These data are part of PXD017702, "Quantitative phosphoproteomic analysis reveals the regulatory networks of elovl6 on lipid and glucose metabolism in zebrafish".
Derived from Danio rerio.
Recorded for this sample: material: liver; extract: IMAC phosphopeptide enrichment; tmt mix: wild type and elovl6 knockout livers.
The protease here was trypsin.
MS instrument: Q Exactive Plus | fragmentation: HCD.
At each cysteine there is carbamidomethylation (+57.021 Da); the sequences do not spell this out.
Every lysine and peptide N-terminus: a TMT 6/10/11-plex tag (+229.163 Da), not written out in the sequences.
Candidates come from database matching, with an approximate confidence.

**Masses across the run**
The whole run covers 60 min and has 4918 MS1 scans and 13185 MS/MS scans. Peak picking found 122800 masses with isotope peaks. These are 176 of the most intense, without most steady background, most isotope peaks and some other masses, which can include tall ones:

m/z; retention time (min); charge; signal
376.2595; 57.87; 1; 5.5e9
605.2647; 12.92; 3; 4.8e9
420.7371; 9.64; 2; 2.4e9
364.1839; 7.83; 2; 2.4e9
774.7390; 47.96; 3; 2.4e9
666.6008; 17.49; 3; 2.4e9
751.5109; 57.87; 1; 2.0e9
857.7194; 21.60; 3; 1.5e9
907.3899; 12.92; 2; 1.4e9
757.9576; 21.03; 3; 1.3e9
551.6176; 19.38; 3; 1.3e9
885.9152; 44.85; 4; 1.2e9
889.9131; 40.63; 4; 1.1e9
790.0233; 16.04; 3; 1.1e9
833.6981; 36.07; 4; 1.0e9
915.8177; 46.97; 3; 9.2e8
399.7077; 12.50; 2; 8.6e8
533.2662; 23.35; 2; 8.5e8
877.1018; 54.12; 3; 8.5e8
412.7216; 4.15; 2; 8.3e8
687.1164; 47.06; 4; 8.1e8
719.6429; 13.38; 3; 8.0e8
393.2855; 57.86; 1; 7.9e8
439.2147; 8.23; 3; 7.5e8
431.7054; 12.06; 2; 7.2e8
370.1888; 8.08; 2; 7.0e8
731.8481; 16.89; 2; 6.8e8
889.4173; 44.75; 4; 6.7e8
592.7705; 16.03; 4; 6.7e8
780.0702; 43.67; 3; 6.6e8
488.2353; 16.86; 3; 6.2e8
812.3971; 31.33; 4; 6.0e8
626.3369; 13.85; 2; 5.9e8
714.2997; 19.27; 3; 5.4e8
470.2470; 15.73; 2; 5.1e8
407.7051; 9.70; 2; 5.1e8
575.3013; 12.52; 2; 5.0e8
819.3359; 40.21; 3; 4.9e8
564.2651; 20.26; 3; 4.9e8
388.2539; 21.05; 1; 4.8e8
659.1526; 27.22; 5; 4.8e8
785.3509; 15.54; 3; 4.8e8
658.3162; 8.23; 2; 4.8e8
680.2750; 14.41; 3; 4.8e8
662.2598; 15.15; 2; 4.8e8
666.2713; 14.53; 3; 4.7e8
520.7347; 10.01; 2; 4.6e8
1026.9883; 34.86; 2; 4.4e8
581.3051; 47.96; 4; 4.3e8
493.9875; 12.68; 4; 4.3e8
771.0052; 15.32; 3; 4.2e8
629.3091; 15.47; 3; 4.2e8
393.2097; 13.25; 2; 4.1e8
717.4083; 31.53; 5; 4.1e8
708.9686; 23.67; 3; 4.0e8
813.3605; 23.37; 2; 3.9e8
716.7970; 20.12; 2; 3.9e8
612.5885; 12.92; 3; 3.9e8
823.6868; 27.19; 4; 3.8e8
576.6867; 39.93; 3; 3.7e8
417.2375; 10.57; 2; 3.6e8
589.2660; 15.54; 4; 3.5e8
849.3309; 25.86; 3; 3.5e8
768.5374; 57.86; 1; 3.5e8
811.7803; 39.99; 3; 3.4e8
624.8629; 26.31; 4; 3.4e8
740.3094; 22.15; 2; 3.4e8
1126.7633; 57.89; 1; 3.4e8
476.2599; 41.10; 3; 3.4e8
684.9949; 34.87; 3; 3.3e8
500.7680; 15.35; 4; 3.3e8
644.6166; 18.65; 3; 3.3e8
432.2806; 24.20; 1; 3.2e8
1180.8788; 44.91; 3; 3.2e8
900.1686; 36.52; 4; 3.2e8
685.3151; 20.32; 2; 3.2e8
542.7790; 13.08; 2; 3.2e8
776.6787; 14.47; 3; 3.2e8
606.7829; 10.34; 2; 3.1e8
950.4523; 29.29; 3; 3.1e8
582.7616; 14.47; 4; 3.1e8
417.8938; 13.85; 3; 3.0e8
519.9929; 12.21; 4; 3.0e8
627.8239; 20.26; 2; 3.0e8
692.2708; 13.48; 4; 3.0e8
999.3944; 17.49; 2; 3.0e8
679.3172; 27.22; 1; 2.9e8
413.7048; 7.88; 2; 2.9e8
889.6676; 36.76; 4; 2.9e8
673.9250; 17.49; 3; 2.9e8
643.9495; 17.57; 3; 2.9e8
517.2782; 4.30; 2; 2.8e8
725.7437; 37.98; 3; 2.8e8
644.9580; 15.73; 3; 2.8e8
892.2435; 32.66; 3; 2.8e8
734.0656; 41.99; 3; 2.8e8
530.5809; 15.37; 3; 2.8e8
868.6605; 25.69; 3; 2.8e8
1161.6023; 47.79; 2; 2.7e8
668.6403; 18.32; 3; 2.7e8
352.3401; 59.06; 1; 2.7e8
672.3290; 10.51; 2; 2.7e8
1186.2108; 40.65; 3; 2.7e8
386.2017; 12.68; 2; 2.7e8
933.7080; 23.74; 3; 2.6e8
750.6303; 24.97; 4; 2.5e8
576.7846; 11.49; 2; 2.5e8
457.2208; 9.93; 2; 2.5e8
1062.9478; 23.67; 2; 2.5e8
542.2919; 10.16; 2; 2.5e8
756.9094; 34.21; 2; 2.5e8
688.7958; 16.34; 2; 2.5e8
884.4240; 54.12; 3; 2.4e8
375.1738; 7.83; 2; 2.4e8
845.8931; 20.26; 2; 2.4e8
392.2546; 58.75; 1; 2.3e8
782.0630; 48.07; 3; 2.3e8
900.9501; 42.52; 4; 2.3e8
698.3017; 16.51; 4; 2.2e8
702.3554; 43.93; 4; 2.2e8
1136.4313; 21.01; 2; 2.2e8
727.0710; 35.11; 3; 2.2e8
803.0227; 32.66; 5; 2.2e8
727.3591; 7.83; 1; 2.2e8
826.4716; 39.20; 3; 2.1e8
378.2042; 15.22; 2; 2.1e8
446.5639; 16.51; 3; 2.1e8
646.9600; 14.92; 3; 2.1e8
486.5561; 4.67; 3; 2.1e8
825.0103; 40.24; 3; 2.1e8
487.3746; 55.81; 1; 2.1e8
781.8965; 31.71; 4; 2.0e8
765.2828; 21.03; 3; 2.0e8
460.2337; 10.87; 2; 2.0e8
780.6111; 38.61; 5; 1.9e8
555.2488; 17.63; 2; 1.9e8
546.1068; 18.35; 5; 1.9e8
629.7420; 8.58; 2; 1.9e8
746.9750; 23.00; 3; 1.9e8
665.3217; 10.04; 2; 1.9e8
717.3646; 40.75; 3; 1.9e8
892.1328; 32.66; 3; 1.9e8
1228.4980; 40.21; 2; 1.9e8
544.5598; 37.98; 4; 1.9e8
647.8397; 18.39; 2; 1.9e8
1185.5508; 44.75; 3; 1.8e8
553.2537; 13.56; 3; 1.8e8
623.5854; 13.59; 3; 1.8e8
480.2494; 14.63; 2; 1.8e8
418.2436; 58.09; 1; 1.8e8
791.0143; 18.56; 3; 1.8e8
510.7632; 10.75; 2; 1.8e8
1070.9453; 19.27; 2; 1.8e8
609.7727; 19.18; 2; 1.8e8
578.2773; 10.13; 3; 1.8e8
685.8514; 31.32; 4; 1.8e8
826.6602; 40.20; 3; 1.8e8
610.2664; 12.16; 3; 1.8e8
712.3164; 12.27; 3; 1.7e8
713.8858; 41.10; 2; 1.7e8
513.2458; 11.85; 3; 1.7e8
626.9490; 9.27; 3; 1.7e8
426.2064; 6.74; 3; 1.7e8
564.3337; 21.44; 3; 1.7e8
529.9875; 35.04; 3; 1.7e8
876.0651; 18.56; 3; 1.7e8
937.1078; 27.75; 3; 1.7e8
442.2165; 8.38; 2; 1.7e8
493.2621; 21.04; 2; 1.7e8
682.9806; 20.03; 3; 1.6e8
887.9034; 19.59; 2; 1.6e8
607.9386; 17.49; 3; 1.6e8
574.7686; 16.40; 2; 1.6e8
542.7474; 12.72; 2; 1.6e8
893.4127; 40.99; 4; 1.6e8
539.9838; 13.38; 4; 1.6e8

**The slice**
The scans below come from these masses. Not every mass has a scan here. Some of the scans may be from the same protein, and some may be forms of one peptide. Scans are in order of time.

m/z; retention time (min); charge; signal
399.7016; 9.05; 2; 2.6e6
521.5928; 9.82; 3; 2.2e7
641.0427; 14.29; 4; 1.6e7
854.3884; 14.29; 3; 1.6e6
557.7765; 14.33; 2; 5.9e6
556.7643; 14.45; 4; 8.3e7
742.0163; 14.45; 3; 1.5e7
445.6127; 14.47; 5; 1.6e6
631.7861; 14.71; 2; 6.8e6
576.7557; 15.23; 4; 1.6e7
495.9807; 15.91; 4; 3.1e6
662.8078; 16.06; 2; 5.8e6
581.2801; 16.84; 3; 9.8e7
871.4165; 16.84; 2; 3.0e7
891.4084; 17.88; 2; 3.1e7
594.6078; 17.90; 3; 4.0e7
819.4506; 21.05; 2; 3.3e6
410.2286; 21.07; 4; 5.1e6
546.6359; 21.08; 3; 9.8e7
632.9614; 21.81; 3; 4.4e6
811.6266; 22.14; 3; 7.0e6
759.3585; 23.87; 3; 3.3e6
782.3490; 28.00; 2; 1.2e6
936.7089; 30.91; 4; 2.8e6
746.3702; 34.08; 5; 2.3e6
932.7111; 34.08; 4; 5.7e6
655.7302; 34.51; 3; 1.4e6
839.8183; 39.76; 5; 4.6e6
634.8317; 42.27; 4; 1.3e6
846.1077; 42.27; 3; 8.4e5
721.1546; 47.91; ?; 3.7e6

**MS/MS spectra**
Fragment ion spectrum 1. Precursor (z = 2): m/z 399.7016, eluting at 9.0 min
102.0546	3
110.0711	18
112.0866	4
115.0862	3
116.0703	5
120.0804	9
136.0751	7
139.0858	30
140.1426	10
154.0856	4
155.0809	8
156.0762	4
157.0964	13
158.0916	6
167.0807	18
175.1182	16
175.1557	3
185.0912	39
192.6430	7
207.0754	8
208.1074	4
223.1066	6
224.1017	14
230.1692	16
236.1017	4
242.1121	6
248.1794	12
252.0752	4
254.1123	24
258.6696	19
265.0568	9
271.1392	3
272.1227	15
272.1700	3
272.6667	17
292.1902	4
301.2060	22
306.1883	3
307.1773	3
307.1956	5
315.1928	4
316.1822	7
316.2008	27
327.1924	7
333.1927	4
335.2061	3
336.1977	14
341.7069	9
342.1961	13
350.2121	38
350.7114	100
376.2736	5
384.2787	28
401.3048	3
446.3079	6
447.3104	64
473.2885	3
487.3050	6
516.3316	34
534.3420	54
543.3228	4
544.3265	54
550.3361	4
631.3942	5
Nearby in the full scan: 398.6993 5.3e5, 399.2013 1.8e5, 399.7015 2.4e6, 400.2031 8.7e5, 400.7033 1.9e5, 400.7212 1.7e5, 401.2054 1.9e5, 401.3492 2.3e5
Annotation: no ion series assigned
Rank 1: unidentified

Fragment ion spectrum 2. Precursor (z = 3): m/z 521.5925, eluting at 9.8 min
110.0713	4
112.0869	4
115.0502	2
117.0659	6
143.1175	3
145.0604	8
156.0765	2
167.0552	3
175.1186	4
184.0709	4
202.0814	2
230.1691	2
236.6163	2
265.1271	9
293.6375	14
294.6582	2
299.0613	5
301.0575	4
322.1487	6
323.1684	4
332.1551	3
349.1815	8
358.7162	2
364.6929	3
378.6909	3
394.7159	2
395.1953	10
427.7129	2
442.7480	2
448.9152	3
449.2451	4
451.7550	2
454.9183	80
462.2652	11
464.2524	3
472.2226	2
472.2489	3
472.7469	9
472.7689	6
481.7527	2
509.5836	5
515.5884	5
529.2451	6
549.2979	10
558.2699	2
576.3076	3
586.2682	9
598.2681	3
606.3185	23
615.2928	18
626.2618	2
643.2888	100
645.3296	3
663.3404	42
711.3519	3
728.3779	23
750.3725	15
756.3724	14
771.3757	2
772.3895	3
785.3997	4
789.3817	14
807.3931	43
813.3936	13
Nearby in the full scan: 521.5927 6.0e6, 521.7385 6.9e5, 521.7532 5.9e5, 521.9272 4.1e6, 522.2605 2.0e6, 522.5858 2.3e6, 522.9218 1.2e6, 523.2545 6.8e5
Annotation: no ion series assigned
Rank 1: none found

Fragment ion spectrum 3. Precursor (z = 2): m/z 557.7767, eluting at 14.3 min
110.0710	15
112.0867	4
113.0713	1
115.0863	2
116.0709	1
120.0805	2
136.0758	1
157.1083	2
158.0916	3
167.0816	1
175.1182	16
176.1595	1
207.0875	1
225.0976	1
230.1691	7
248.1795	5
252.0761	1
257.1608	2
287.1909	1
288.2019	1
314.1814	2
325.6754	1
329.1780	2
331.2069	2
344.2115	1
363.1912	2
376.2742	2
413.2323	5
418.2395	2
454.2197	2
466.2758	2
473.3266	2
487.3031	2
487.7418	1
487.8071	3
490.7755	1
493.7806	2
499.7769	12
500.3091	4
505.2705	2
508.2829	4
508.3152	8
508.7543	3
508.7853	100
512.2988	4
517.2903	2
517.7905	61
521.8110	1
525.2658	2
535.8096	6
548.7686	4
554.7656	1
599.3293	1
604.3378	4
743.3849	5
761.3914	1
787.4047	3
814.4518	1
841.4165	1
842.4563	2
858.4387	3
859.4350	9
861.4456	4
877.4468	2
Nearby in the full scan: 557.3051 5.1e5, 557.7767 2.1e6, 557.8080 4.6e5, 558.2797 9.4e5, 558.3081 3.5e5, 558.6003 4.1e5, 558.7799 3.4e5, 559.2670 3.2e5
Annotation: y(1) (175.12); y(3) (331.21); y(4) (418.24); y(5) (505.27); y(6) (604.34); b(1) (287.19); b(2) (344.21); y(1)-H2O (157.11); y(1)-NH3 (158.09); y(2)-NH3 (257.16); y(3)-NH3 (314.18); b(3)-H3PO4 (413.23); b(4)-H3PO4 (512.30); b(5)-H3PO4 (599.33); b(7)-H3PO4 (743.38); b(8)-H3PO4 (842.46); precursor-H3PO4(2+) (508.79); precursor-H2O(2+) (548.77); R-NH3 immonium (112.09); whole tag (230.17)
Rank 1: GGS[Phospho]VSSGVR, probability 0.99

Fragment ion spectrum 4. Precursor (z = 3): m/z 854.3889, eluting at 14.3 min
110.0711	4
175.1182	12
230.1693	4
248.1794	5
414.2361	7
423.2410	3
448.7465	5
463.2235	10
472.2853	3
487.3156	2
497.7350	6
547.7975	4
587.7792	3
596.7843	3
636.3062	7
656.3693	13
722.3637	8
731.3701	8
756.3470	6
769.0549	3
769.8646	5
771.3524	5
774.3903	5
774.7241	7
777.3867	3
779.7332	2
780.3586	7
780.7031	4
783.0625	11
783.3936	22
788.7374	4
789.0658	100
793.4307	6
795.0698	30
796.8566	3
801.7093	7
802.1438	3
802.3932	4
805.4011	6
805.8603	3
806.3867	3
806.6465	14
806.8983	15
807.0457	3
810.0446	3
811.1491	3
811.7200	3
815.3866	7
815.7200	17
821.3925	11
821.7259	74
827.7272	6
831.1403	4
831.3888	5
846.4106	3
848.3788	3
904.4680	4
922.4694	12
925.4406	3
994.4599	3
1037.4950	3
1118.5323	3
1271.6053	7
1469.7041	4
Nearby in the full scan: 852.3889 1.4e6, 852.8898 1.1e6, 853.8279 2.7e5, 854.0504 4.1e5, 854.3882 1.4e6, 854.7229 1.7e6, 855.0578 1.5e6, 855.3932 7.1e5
Annotation: y(1) (175.12); y(4) (472.29); y(6) (656.37); y(7) (793.43); y(8) (922.47); y(9) (1037.50); y(10)(2+) (587.78); y(11) (1271.61); y(11)(2+) (636.31); y(13) (1469.70); b(2) (487.32); b(5) (925.44); b(5)(2+) (463.22); y(14)-H3PO4(2+) (769.86); b(5)-H3PO4(2+) (414.24); b(6)-H3PO4 (994.46); b(6)-H3PO4(2+) (497.74); b(8)-H3PO4(2+) (596.78); b(11)-H3PO4(2+) (771.35); precursor-H3PO4(3+) (821.73); precursor-H2O(3+) (848.38); H immonium (110.07); whole tag (230.17)
Rank 1: TRS[Phospho]RDS[Phospho]PTPHDEHPSPLSR, probability 0.90 or T[Phospho]RSRDS[Phospho]PTPHDEHPSPLSR, probability 0.05

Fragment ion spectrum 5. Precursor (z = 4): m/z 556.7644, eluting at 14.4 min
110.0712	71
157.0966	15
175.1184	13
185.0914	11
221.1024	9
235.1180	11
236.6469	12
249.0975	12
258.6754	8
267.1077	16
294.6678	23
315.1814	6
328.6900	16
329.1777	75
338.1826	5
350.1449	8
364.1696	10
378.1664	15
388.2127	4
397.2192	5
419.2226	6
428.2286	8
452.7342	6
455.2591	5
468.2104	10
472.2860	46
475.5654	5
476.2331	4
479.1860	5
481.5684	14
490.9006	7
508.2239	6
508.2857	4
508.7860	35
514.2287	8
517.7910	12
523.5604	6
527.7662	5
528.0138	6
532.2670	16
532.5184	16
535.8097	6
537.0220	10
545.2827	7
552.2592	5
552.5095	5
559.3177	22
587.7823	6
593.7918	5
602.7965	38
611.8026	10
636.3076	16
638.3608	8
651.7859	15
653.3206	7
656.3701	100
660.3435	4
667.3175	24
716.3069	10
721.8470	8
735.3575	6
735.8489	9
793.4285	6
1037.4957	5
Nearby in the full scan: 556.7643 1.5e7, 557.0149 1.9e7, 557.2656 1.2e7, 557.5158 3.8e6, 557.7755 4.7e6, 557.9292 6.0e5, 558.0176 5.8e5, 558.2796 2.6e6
Compared with scan 4, this peptide measures about 337.12 Da lighter. Shared peaks include that scan's y(1), y(4), y(6), y(7), y(9), y(10)(2+) and y(11)(2+). Moved by the same mass, divided by the ion's charge: scan 4's b(5)(2+) to 294.67 (b(3)(2+) here).
Annotation: y(1) (175.12); y(4) (472.29); y(4)(2+) (236.65); y(5) (559.32); y(6) (656.37); y(6)(2+) (328.69); y(7) (793.43); y(7)(2+) (397.22); y(9) (1037.50); y(10)(2+) (587.78); y(11)(2+) (636.31); y(13)(2+) (735.36); b(3)(2+) (294.67); b(4)(2+) (378.17); b(9)(2+) (651.79); b(10)(2+) (716.31); b(11)(3+) (523.56); y(4)-NH3 (455.26); y(6)-H2O (638.36); y(7)-H2O(2+) (388.21); y(8)-H2O(2+) (452.73); b(4)-H3PO4(2+) (329.18); b(6)-H3PO4(2+) (428.23); b(6)-H2O(2+) (468.21); b(8)-H3PO4(2+) (545.28); b(9)-H3PO4(2+) (602.80); b(10)-H3PO4(2+) (667.32); b(11)-H3PO4(2+) (735.85); precursor-H3PO4(4+) (532.27); precursor-H2O(4+) (552.26); precursor-NH3(4+) (552.51); internal-PS-CO (157.10); internal-PS (185.09); internal-PH (235.12); internal-EH-H2O (249.10); internal-EH (267.11); internal-PHD (350.14); internal-PHDE (479.19); H immonium (110.07); precursor-H3PO4(4+)+i (532.52)
Rank 1: SRDS[Phospho]PTPHDEHPSPLSR, probability 0.98

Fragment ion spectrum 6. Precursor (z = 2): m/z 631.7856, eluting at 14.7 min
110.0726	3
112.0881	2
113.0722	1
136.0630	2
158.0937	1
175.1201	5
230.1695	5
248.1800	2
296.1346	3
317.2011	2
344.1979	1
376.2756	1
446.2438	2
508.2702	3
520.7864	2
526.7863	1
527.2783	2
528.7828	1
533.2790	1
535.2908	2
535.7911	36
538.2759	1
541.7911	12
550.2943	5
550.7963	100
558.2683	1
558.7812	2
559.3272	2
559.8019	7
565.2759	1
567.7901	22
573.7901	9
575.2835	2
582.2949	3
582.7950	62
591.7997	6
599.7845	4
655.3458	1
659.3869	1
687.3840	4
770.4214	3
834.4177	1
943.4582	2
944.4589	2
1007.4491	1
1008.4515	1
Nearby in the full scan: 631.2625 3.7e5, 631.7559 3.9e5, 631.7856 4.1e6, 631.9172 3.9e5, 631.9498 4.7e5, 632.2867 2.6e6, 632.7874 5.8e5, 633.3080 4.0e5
Annotation: y(1) (175.12); b(1) (317.20); b(2) (446.24); b(3) (559.33); b(4) (687.38); b(5) (834.42); y(1)-NH3 (158.09); b(5)-CH4SO (770.42); a(4) (659.39); precursor-H3PO4(2+) (582.80); precursor-CH4SO(2+) (599.78); R-NH3 immonium (112.09); whole tag (230.17)
Rank 1: SELQM[Oxidation]SS[Phospho]R, probability 0.50 or SELQM[Oxidation]S[Phospho]SR, probability 0.45

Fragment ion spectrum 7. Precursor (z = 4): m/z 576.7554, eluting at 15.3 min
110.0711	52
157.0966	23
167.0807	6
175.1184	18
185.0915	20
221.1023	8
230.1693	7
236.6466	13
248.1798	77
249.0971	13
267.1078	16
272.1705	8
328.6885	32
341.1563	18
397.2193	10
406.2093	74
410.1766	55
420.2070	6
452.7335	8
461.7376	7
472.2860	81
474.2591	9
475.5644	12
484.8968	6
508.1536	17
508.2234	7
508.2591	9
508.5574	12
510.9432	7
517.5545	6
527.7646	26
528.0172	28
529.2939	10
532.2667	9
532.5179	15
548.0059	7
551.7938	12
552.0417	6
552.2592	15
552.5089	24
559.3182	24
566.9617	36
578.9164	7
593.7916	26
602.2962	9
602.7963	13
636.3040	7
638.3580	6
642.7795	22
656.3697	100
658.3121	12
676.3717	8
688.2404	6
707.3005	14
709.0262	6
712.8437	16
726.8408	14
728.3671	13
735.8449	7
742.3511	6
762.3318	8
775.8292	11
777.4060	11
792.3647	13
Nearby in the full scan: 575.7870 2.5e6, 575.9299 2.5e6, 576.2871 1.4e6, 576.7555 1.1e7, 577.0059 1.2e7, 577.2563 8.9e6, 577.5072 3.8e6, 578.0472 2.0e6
Annotation: y(1) (175.12); y(4) (472.29); y(4)(2+) (236.65); y(5) (559.32); y(6) (656.37); y(6)(2+) (328.69); y(7)(2+) (397.22); y(8)(2+) (461.74); y(11)(2+) (636.30); y(6)-H2O (638.36); y(8)-H2O(2+) (452.73); b(9)-H3PO4(2+) (642.78); b(10)-H3PO4(2+) (707.30); b(11)-H3PO4(2+) (775.83); precursor-H3PO4(4+) (552.26); H immonium (110.07); whole tag (230.17); precursor-H3PO4(4+)+i (552.51)
Rank 1: SRDS[Phospho]PT[Phospho]PHDEHPSPLSR, probability 0.45 or S[Phospho]RDS[Phospho]PTPHDEHPSPLSR, probability 0.25 or S[Phospho]RDSPT[Phospho]PHDEHPSPLSR, probability 0.20

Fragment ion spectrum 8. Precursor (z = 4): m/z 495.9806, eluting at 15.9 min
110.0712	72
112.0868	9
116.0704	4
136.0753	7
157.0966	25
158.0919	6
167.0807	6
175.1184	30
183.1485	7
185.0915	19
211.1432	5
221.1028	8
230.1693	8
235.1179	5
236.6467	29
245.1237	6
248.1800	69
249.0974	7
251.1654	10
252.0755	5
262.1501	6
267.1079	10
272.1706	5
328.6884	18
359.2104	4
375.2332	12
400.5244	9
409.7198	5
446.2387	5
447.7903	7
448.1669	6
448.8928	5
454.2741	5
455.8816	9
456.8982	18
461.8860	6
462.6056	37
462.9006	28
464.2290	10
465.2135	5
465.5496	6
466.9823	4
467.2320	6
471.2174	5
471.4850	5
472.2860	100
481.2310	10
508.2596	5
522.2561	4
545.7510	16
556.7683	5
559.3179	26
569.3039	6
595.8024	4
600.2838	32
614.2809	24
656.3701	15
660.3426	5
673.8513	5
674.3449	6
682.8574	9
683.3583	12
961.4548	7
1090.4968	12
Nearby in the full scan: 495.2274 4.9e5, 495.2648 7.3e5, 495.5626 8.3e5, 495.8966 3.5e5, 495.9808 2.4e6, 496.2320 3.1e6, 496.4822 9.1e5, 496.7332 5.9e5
Relative to scan 5, this peptide measures about 243.14 Da lighter. Shared peaks include that scan's y(1), y(4), y(4)(2+), y(5), y(6) and y(6)(2+).
Annotation: y(1) (175.12); y(2) (262.15); y(3) (375.23); y(4) (472.29); y(4)(2+) (236.65); y(5) (559.32); y(6) (656.37); y(6)(2+) (328.69); y(1)-NH3 (158.09); y(2)-NH3 (245.12); y(4)-H2O (454.27); b(7)-H3PO4 (961.45); b(7)-H3PO4(2+) (481.23); b(8)-H3PO4 (1090.50); b(8)-H3PO4(2+) (545.75); b(9)-H3PO4(2+) (614.28); precursor-H3PO4(4+) (471.49); internal-PS-CO (157.10); internal-PS-H2O (167.08); internal-PL-CO (183.15); internal-PS (185.09); internal-PL (211.14); internal-PH (235.12); internal-EH-H2O (249.10); internal-EH (267.11); H immonium (110.07); R-NH3 immonium (112.09); whole tag (230.17)
Rank 1: DS[Phospho]PTPHDEHPSPLSR, probability 0.65 or DSPT[Phospho]PHDEHPSPLSR, probability 0.35

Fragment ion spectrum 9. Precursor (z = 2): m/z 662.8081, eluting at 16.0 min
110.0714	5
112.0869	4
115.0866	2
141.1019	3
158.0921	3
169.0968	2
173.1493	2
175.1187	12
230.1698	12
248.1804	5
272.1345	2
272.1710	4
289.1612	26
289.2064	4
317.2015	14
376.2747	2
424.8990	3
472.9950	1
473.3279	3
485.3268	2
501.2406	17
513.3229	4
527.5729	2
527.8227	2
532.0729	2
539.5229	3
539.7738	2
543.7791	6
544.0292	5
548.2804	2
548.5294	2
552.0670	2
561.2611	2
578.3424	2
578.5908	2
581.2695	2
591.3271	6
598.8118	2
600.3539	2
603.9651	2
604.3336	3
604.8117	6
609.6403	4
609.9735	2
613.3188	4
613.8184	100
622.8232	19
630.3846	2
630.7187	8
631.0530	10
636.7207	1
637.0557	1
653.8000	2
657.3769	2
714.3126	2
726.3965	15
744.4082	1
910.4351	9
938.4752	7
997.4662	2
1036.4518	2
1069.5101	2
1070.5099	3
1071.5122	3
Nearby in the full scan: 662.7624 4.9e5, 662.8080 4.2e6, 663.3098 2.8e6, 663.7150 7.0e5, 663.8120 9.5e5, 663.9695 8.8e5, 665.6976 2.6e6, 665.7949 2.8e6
Annotation: y(1) (175.12); y(3) (289.16); y(5) (501.24); b(1) (317.20); b(3) (513.32); b(4) (600.35); b(5) (657.38); b(8) (1036.45); y(1)-NH3 (158.09); y(3)-NH3 (272.13); y(8)-H3PO4 (714.31); y(10)-H3PO4 (910.44); b(6)-H3PO4 (726.40); b(8)-H3PO4 (938.48); a(1) (289.21); a(3) (485.33); precursor-H3PO4(2+) (613.82); precursor-H2O(2+) (653.80); R-NH3 immonium (112.09); whole tag (230.17)
Rank 1: SPVSGS[Phospho]PDGGR, probability 0.99

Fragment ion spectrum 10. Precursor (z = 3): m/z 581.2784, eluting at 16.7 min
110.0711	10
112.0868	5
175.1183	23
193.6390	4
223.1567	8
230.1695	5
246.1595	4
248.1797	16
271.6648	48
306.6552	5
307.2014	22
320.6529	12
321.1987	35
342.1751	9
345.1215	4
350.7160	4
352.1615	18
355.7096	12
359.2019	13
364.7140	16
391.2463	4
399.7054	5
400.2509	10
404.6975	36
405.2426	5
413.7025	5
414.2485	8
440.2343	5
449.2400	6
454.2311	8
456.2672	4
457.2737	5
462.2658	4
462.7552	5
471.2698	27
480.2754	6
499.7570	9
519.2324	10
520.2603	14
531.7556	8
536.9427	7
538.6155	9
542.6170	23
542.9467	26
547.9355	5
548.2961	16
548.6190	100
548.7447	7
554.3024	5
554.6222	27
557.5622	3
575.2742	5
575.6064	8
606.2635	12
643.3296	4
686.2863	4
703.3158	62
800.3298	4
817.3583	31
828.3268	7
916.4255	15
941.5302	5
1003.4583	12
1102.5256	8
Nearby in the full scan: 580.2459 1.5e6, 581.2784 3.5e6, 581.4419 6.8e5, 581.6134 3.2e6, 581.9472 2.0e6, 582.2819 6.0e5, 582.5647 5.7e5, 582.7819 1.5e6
Annotation: y(1) (175.12); y(3) (359.20); y(4) (519.23); y(5) (606.26); y(6) (703.32); y(6)(2+) (352.16); y(7) (817.36); y(8) (916.43); y(9) (1003.46); y(10) (1102.53); b(1)(2+) (193.64); b(3)(2+) (320.65); b(5)(2+) (413.70); b(7)(2+) (520.26); y(3)-NH3 (342.18); y(6)-NH3 (686.29); y(7)-NH3 (800.33); b(3)-H3PO4(2+) (271.66); b(4)-H3PO4(2+) (321.20); b(5)-H3PO4(2+) (364.71); b(5)-H2O(2+) (404.70); b(6)-H3PO4(2+) (414.25); b(6)-H2O(2+) (454.23); b(7)-H3PO4 (941.53); b(7)-H3PO4(2+) (471.27); b(10)-H3PO4(2+) (643.33); precursor-H3PO4(3+) (548.62); precursor-H2O(3+) (575.27); precursor-NH3(3+) (575.61); internal-PSC (345.12); R-NH3 immonium (112.09); whole tag (230.17)
Rank 1: RSS[Phospho]VSVNPSCPSR, probability 0.90 or RS[Phospho]SVSVNPSCPSR, probability 0.10

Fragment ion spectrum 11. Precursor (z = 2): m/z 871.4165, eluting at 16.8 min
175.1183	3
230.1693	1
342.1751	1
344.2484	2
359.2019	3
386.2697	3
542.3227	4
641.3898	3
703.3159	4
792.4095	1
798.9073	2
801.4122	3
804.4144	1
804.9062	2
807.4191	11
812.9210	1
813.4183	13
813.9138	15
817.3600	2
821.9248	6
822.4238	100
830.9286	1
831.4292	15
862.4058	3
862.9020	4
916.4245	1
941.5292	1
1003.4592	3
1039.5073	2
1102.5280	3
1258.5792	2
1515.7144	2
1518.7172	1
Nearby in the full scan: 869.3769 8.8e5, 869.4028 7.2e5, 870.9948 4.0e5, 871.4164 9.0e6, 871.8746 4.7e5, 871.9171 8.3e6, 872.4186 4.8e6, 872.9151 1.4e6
The same neutral mass as scan 10, at another charge and at about the same time. The peaks in common include that scan's y(1), y(3), y(6), y(7), y(8), y(9) and y(10).
Annotation: y(1) (175.12); y(3) (359.20); y(6) (703.32); y(7) (817.36); y(8) (916.42); y(9) (1003.46); y(10) (1102.53); b(1) (386.27); b(7) (1039.51); y(3)-NH3 (342.18); y(12)-H3PO4 (1258.58); b(3)-H3PO4 (542.32); b(4)-H3PO4 (641.39); b(7)-H3PO4 (941.53); precursor-H3PO4(2+) (822.42); precursor-H2O(2+) (862.41); precursor-NH3(2+) (862.90); whole tag (230.17)
Rank 1: RSS[Phospho]VSVNPSCPSR, probability 0.55 or RS[Phospho]SVSVNPSCPSR, probability 0.40

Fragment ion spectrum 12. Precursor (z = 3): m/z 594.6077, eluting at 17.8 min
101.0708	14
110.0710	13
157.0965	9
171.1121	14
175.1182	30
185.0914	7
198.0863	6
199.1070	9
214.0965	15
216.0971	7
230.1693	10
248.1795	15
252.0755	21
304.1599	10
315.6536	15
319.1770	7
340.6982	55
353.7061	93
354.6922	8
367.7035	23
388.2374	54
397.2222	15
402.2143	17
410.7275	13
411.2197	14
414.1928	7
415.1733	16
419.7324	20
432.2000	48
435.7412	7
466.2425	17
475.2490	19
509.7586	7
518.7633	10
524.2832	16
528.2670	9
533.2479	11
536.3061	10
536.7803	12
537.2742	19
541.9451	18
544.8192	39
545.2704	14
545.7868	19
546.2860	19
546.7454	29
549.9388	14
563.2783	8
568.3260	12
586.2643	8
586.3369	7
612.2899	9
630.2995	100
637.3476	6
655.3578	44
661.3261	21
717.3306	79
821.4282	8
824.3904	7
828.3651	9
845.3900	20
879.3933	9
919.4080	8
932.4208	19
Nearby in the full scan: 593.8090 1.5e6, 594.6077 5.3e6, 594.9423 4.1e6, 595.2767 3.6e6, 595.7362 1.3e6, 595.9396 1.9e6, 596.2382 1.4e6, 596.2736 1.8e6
Annotation: y(1) (175.12); y(3) (432.20); y(4) (533.25); y(5) (630.30); y(5)(2+) (315.65); y(6) (717.33); y(7) (845.39); y(8) (932.42); b(2) (388.24); b(4) (586.34); y(3)-NH3 (415.17); y(5)-H2O (612.29); y(7)-NH3 (828.37); y(7)-H2O(2+) (414.19); b(4)-H2O (568.33); b(5)-H3PO4 (655.36); b(7)-H2O (919.41); Q immonium (101.07); whole tag (230.17)
Rank 1: GTPTS[Phospho]PSQSPTPCR, probability 0.98

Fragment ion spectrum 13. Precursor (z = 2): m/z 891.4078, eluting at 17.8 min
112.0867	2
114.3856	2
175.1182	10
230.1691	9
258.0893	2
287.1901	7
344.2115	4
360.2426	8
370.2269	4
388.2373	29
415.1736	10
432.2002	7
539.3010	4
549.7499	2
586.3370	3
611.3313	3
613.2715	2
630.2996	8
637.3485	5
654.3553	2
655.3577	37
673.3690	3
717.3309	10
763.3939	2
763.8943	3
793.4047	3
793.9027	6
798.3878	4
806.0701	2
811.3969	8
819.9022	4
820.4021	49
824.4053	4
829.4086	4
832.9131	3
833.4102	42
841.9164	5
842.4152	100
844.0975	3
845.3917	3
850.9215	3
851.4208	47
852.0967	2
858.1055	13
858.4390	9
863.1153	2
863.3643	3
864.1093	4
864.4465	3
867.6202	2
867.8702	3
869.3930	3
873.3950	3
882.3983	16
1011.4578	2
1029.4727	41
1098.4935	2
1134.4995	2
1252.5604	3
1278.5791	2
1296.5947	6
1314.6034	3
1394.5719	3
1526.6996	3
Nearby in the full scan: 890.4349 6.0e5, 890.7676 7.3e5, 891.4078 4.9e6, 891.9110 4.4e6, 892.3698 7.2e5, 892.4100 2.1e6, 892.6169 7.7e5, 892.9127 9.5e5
The same neutral mass as scan 12, at another charge and at about the same time. Recurring here: scan 12's b(2), b(4), y(1), y(3), y(5), y(6) and y(7).
Annotation: y(1) (175.12); y(3) (432.20); y(5) (630.30); y(6) (717.33); y(7) (845.39); y(9) (1029.47); y(12) (1394.57); b(1) (287.19); b(2) (388.24); b(4) (586.34); y(3)-NH3 (415.17); y(5)-NH3 (613.27); y(9)-H2O (1011.46); y(10)-H3PO4 (1098.49); y(10)-H3PO4(2+) (549.75); y(12)-H3PO4 (1296.59); b(2)-H2O (370.23); b(5)-H3PO4 (655.36); b(9)-H2O (1134.50); a(2) (360.24); precursor-H3PO4(2+) (842.42); precursor-H2O(2+) (882.40); internal-PC (258.09); R-NH3 immonium (112.09); whole tag (230.17)
Rank 1: GTPTS[Phospho]PSQSPTPCR, probability 0.98

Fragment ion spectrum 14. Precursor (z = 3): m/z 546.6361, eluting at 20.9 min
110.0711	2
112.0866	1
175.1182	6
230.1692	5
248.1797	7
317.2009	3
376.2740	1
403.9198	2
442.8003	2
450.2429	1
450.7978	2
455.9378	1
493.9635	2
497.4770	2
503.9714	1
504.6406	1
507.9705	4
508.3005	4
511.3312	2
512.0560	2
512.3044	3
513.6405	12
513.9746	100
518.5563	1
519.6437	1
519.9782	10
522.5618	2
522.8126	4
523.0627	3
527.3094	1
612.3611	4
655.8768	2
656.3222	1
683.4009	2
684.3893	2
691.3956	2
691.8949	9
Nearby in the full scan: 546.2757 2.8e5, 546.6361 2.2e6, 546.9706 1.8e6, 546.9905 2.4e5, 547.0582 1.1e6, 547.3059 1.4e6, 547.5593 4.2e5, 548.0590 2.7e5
Annotation: y(1) (175.12); y(3) (450.24); b(1) (317.20); b(4)(2+) (442.80); b(5)(2+) (511.33); y(5)-H3PO4 (656.32); y(8)-H3PO4(2+) (612.36); b(8)-H3PO4(2+) (683.40); precursor-H3PO4(3+) (513.97); H immonium (110.07); R-NH3 immonium (112.09); whole tag (230.17)
Rank 1: SPLKHS[Phospho]FQR, probability 0.98

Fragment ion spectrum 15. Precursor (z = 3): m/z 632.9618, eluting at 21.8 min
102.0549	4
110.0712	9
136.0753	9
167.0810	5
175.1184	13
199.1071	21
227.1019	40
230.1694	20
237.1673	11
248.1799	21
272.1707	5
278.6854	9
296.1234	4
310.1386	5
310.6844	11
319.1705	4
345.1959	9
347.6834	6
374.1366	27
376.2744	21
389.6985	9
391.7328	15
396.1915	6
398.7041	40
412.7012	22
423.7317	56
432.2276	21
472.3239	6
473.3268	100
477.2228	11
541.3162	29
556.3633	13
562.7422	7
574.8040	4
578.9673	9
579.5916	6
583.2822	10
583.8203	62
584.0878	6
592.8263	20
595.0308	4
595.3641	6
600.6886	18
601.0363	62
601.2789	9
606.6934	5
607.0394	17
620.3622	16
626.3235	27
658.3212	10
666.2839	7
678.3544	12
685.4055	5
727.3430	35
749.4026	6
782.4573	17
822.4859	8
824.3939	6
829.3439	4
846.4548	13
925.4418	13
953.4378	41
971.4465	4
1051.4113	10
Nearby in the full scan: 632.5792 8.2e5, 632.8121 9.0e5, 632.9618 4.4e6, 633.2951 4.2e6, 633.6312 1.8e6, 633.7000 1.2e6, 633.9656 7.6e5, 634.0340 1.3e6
Annotation: y(1) (376.27); y(2) (473.33); y(2)(2+) (237.17); y(3) (620.36); y(3)(2+) (310.68); y(4) (749.40); y(5) (846.45); y(5)(2+) (423.73); b(1) (345.20); b(2) (432.23); b(4) (658.32); b(7) (1051.41); y(3)-CH4SO (556.36); y(3)-CH4SO(2+) (278.69); y(4)-CH4SO (685.41); y(5)-CH4SO (782.46); y(5)-CH4SO(2+) (391.73); b(5)-H3PO4 (727.34); b(6)-H3PO4 (824.39); b(7)-H3PO4 (953.44); internal-PEM[Oxidation] (374.14); E immonium (102.05); whole tag (230.17)
Rank 1: DSPES[Phospho]PEPEM[Oxidation]PK, probability 0.99

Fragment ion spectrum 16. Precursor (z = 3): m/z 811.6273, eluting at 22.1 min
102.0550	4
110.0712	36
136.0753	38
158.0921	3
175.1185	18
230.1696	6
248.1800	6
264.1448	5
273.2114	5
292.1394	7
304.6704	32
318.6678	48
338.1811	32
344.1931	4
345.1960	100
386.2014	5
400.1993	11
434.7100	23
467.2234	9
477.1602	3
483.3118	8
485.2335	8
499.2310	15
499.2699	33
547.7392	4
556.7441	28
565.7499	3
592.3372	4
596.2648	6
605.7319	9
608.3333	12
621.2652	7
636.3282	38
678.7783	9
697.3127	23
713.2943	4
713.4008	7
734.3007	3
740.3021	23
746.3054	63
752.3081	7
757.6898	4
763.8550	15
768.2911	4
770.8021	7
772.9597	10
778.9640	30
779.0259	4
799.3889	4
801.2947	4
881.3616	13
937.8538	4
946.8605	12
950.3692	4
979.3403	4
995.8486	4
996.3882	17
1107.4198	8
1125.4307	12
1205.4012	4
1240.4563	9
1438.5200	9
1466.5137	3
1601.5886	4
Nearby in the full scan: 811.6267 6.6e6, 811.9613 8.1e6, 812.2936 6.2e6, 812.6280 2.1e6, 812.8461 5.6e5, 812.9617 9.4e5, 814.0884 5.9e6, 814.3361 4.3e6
Annotation: y(1) (175.12); y(2) (338.18); y(3) (467.22); y(4) (596.26); y(5) (697.31); y(7) (979.34); b(1) (345.20); b(3) (499.27); b(4) (636.33); b(4)(2+) (318.67); b(5) (799.39); b(5)(2+) (400.20); b(8)(2+) (605.73); y(1)-NH3 (158.09); y(7)-H3PO4 (881.36); y(8)-H3PO4 (996.39); y(9)-H3PO4 (1125.43); y(9)-H2O (1205.40); y(10)-H3PO4 (1240.46); y(16)-H3PO4(2+) (995.85); b(6)-H3PO4(2+) (434.71); b(7)-H3PO4(2+) (499.23); b(8)-H3PO4(2+) (556.74); b(9)-H3PO4(2+) (621.27); b(10)-H3PO4(2+) (678.78); a(4) (608.33); precursor-H3PO4(3+) (778.96); internal-PGH (292.14); E immonium (102.06); H immonium (110.07); Y immonium (136.08); whole tag (230.17)
Rank 1: DPGHYS[Phospho]EDEDS[Phospho]DTEEYR, probability 0.98

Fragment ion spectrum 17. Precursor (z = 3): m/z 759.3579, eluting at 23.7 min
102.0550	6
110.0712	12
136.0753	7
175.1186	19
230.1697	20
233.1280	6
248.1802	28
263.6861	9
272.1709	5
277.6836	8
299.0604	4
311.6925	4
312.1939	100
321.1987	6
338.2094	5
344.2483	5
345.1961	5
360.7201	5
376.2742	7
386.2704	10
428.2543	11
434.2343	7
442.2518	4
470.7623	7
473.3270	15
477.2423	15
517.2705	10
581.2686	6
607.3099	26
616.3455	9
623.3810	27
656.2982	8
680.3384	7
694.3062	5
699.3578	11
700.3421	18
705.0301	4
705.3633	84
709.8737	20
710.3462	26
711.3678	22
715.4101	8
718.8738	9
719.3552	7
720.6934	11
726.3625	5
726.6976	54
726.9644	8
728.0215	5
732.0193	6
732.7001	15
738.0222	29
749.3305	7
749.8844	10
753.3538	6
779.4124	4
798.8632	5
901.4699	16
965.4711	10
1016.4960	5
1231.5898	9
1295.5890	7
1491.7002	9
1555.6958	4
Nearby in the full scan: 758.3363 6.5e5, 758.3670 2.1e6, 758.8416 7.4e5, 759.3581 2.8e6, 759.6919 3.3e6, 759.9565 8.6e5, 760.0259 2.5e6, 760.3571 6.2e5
Annotation: y(1) (175.12); y(4) (434.23); y(5) (581.27); y(6) (680.34); y(7) (779.41); y(9) (965.47); y(13) (1295.59); y(15) (1555.70); b(1) (386.27); b(3)(2+) (277.68); b(10)(2+) (656.30); b(12)(2+) (749.33); b(13)(2+) (798.86); y(5)-CH4SO (517.27); y(7)-CH4SO (715.41); y(9)-CH4SO (901.47); y(10)-CH4SO (1016.50); y(13)-CH4SO (1231.59); y(15)-CH4SO (1491.70); b(4)-H3PO4 (623.38); b(4)-H3PO4(2+) (312.19); b(5)-H3PO4(2+) (360.72); b(6)-H3PO4(2+) (442.25); b(7)-H3PO4(2+) (470.76); b(10)-H3PO4(2+) (607.31); b(12)-H3PO4(2+) (700.34); precursor-H3PO4(3+) (726.70); precursor-CH4SO(3+) (738.02); precursor-H2O(3+) (753.35); E immonium (102.06); Y immonium (136.08); whole tag (230.17)
Rank 1: RPAS[Phospho]PYGGTDGEVVM[Oxidation]ATSR, probability 0.99

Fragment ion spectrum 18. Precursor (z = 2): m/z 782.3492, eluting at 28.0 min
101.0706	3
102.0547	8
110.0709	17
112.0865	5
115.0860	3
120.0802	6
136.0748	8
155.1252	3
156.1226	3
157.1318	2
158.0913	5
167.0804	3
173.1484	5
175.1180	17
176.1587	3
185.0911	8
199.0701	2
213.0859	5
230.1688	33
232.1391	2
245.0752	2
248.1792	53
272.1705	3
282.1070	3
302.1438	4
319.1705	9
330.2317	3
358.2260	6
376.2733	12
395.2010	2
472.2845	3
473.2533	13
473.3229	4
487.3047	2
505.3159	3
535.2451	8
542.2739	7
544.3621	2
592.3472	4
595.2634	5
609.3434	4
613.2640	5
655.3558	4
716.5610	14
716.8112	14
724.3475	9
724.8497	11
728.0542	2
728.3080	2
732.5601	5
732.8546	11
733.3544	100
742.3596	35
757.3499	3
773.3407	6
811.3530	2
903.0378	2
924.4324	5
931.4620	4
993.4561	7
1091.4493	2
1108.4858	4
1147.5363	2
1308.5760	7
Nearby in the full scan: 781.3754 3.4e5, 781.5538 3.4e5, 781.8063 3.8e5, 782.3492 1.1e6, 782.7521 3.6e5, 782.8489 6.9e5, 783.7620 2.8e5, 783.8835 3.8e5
Annotation: y(1) (175.12); y(2) (232.14); y(3) (319.17); y(5) (535.25); y(7) (811.35); y(8) (924.43); b(1) (358.23); b(2) (473.25); y(1)-NH3 (158.09); y(3)-NH3 (302.14); y(9)-H3PO4 (993.46); y(10)-H3PO4 (1108.49); b(3)-H3PO4 (542.27); b(4)-H3PO4 (655.36); b(6)-H3PO4 (931.46); b(8)-H3PO4 (1147.54); a(1) (330.23); precursor-H3PO4(2+) (733.35); precursor-H2O(2+) (773.34); Q immonium (101.07); E immonium (102.05); R-NH3 immonium (112.09); F immonium (120.08); whole tag (230.17)
Rank 1: QDS[Phospho]LFESESGR, probability 0.99

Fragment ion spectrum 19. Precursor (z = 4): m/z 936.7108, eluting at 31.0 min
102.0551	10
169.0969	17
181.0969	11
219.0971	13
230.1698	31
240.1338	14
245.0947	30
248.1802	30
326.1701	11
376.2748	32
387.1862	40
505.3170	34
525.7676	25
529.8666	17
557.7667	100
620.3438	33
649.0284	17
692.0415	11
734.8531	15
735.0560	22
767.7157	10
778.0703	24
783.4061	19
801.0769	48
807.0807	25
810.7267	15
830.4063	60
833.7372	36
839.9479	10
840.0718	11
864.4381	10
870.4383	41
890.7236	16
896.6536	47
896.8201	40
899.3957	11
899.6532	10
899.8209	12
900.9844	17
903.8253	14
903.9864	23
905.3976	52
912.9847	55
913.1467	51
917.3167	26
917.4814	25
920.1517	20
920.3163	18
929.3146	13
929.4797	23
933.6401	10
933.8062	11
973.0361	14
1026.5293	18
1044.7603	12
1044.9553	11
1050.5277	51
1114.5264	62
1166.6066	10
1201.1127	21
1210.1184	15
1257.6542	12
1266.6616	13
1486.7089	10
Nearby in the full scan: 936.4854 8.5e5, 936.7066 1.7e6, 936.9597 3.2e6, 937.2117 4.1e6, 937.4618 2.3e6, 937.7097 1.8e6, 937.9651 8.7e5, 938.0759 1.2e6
Annotation: y(1) (376.27); y(2) (505.32); y(3) (620.34); y(4) (783.41); y(5) (870.44); y(7) (1114.53); y(7)(2+) (557.77); b(4)(2+) (529.87); b(15)(3+) (767.72); b(16)(3+) (810.73); y(7)-CH4SO (1050.53); y(7)-CH4SO(2+) (525.77); b(13)-H3PO4(2+) (973.04); b(16)-H3PO4(2+) (1166.61); b(17)-H3PO4(2+) (1210.12); b(18)-H3PO4(2+) (1266.66); E immonium (102.06); whole tag (230.17)
Rank 1: KGGKPGAANYES[Phospho]DEEESLPM[Oxidation]SYDEK, probability 0.90

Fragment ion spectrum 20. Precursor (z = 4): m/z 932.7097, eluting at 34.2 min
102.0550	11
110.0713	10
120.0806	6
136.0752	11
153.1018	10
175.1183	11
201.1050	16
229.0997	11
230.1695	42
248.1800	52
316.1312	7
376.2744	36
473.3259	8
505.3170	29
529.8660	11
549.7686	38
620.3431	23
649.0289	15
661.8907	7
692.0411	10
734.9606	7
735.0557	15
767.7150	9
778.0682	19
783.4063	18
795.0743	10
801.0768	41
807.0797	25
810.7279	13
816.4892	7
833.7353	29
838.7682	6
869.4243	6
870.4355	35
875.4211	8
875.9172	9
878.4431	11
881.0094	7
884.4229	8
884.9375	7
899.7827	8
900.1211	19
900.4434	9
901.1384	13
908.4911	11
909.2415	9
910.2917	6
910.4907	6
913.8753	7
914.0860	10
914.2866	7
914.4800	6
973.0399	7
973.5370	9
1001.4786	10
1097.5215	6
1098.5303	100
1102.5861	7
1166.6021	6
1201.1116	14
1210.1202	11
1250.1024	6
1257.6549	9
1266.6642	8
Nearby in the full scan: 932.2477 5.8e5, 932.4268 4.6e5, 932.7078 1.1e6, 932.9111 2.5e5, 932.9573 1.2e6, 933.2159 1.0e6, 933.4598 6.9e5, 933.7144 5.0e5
Relative to scan 19, the neutral mass is about 16.00 Da lighter. Recurring here: that scan's b(4)(2+), b(15)(3+), b(16)(3+), y(1), y(2), y(3), y(4) and y(5). Shifted by that mass, divided by the ion's charge: scan 19's y(7) to 1098.53, y(7)(2+) to 549.77.
Annotation: y(1) (376.27); y(2) (505.32); y(3) (620.34); y(4) (783.41); y(5) (870.44); y(6) (1001.48); y(7) (1098.53); y(7)(2+) (549.77); b(4)(2+) (529.87); b(9)(2+) (734.96); b(10)(2+) (816.49); b(11)(2+) (881.01); b(15)(3+) (767.72); b(16)(3+) (810.73); b(13)-H3PO4(2+) (973.04); b(16)-H3PO4(2+) (1166.60); b(17)-H3PO4(2+) (1210.12); b(17)-H2O(2+) (1250.10); b(18)-H3PO4(2+) (1266.66); internal-PM-CO (201.11); internal-PM (229.10); internal-PMS (316.13); E immonium (102.06); Y immonium (136.08); whole tag (230.17); b(13)-H3PO4(2+)+i (973.54)
Rank 1: KGGKPGAANYES[Phospho]DEEESLPMSYDEK, probability 0.98

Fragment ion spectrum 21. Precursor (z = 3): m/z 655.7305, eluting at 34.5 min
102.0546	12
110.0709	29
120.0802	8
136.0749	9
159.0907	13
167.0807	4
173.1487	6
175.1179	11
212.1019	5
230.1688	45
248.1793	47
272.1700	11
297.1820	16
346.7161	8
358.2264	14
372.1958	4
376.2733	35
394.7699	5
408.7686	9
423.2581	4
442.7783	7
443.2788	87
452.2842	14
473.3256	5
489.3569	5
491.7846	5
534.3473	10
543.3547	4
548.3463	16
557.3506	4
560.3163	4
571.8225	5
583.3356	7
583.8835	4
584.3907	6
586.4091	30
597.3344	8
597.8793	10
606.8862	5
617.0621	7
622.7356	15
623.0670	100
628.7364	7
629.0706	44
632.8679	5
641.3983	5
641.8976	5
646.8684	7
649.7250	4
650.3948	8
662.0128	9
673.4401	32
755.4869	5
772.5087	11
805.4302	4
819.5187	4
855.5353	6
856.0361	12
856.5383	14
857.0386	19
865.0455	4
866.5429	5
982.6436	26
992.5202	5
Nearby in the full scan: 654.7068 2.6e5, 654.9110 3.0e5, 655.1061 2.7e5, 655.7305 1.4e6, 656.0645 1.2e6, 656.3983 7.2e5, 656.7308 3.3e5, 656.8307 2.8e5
Annotation: y(1) (376.27); y(2) (489.36); y(3) (586.41); y(4) (673.44); y(5) (772.51); y(7) (982.64); b(1) (358.23); b(3)(2+) (408.77); b(6)(2+) (597.33); b(7)(2+) (646.87); y(5)-NH3 (755.49); b(4)-H3PO4(2+) (443.28); b(6)-H3PO4(2+) (548.35); b(7)-H3PO4(2+) (597.88); b(8)-H3PO4(2+) (641.40); precursor-H3PO4(3+) (623.07); precursor-H2O(3+) (649.73); whole tag (230.17); b(8)-H3PO4(2+)+i (641.90)
Rank 1: QTKS[Phospho]PLVSPLK, probability 0.99

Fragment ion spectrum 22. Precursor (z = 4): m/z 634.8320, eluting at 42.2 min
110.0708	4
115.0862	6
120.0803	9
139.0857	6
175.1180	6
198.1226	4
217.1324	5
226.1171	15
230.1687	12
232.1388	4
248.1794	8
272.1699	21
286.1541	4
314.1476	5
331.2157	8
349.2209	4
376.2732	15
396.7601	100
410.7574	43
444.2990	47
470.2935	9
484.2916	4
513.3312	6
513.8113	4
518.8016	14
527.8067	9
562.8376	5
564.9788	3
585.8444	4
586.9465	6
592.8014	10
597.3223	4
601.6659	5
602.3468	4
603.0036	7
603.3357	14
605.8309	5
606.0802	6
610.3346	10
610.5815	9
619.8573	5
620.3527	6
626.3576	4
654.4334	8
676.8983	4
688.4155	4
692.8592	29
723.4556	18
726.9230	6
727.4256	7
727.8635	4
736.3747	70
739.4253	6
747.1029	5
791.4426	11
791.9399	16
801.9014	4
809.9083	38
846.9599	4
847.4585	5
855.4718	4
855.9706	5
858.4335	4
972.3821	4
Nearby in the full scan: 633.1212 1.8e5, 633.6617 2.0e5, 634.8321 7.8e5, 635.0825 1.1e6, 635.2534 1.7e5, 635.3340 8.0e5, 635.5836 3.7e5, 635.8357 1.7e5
Annotation: y(1) (376.27); y(2) (513.33); y(4) (739.43); y(7)(2+) (592.80); y(9)(2+) (692.86); y(10)(2+) (736.37); y(11)(2+) (809.91); y(12)(2+) (858.43); b(1) (331.22); b(2) (444.30); b(4) (654.43); y(10)-NH3(2+) (727.86); b(5)-H3PO4 (723.46); precursor-H3PO4(4+) (610.33); H immonium (110.07); F immonium (120.08); whole tag (230.17); precursor-H3PO4(4+)+i (610.58)
Rank 1: TLPLS[Phospho]PFSLSCERPEHK, probability 0.99

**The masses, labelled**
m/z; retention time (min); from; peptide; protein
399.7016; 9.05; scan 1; unlabelled; -
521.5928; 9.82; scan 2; unlabelled; -
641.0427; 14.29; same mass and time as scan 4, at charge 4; TRS[Phospho]RDS[Phospho]PTPHDEHPSPLSR (site uncertain); zc3hc1
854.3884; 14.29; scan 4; TRS[Phospho]RDS[Phospho]PTPHDEHPSPLSR (site uncertain); zc3hc1
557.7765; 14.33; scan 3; GGS[Phospho]VSSGVR; P2R1A-PPP2R2A-interacting phosphatase regulator 1 (A0A8M3AWQ6)
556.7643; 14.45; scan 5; SRDS[Phospho]PTPHDEHPSPLSR; zc3hc1
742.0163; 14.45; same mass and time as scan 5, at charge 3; SRDS[Phospho]PTPHDEHPSPLSR; zc3hc1
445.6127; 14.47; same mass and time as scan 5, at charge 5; SRDS[Phospho]PTPHDEHPSPLSR; zc3hc1
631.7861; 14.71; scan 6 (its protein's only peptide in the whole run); SELQM[Oxidation]SS[Phospho]R (site uncertain); ppfibp2b (rests on one peptide)
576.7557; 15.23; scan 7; SRDS[Phospho]PT[Phospho]PHDEHPSPLSR (site uncertain); zc3hc1
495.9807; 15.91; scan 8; DS[Phospho]PTPHDEHPSPLSR (site uncertain); zc3hc1
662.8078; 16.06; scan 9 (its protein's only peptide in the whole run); SPVSGS[Phospho]PDGGR; ikbkb (rests on one peptide)
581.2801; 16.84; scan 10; RSS[Phospho]VSVNPSCPSR (site uncertain); P2R1A-PPP2R2A-interacting phosphatase regulator 1 (A0A8M3AWQ6)
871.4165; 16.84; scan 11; RSS[Phospho]VSVNPSCPSR (site uncertain); P2R1A-PPP2R2A-interacting phosphatase regulator 1 (A0A8M3AWQ6)
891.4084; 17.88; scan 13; GTPTS[Phospho]PSQSPTPCR; zc3hc1
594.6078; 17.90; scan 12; GTPTS[Phospho]PSQSPTPCR; zc3hc1
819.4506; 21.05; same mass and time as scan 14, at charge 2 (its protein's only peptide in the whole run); SPLKHS[Phospho]FQR; add1 (rests on one peptide)
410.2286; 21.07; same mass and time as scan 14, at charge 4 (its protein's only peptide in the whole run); SPLKHS[Phospho]FQR; add1 (rests on one peptide)
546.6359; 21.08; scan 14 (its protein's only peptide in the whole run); SPLKHS[Phospho]FQR; add1 (rests on one peptide)
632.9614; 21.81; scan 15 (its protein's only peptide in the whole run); DSPES[Phospho]PEPEM[Oxidation]PK; znf687b (rests on one peptide)
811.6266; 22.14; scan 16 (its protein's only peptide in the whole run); DPGHYS[Phospho]EDEDS[Phospho]DTEEYR; ric8a (rests on one peptide)
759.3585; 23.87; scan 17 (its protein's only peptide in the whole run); RPAS[Phospho]PYGGTDGEVVM[Oxidation]ATSR; sox5 (rests on one peptide)
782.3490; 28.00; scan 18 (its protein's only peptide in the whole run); QDS[Phospho]LFESESGR; Pleckstrin homology domain-containing, family G (with RhoGef domain) member 2 (A0AB32TJC5) (rests on one peptide)
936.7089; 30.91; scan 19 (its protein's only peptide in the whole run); KGGKPGAANYES[Phospho]DEEESLPM[Oxidation]SYDEK; brd3b (rests on one peptide)
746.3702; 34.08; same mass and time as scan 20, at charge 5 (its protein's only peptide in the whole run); KGGKPGAANYES[Phospho]DEEESLPMSYDEK; brd3b (rests on one peptide)
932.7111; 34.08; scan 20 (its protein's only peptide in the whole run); KGGKPGAANYES[Phospho]DEEESLPMSYDEK; brd3b (rests on one peptide)
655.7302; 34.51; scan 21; QTKS[Phospho]PLVSPLK; zc3hc1
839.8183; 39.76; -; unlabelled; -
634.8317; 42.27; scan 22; TLPLS[Phospho]PFSLSCERPEHK; P2R1A-PPP2R2A-interacting phosphatase regulator 1 (A0A8M3AWQ6)
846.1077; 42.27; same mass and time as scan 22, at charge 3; TLPLS[Phospho]PFSLSCERPEHK; P2R1A-PPP2R2A-interacting phosphatase regulator 1 (A0A8M3AWQ6)
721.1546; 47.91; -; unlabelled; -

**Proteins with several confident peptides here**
- Scans 3, 10, 11 and 22: 3 peptides of P2R1A-PPP2R2A-interacting phosphatase regulator 1 (LOC101883815, A0A8M3AWQ6). These scans cover residues 44-73 and 133-141 of its 216 residues.
- Scans 4, 5, 7, 8, 12, 13 and 21: 5 peptides of Zinc finger, C3HC-type containing 1 (zc3hc1, Q08BA2). These scans cover residues 17-27, 308-321 and 342-360 of its 492 residues.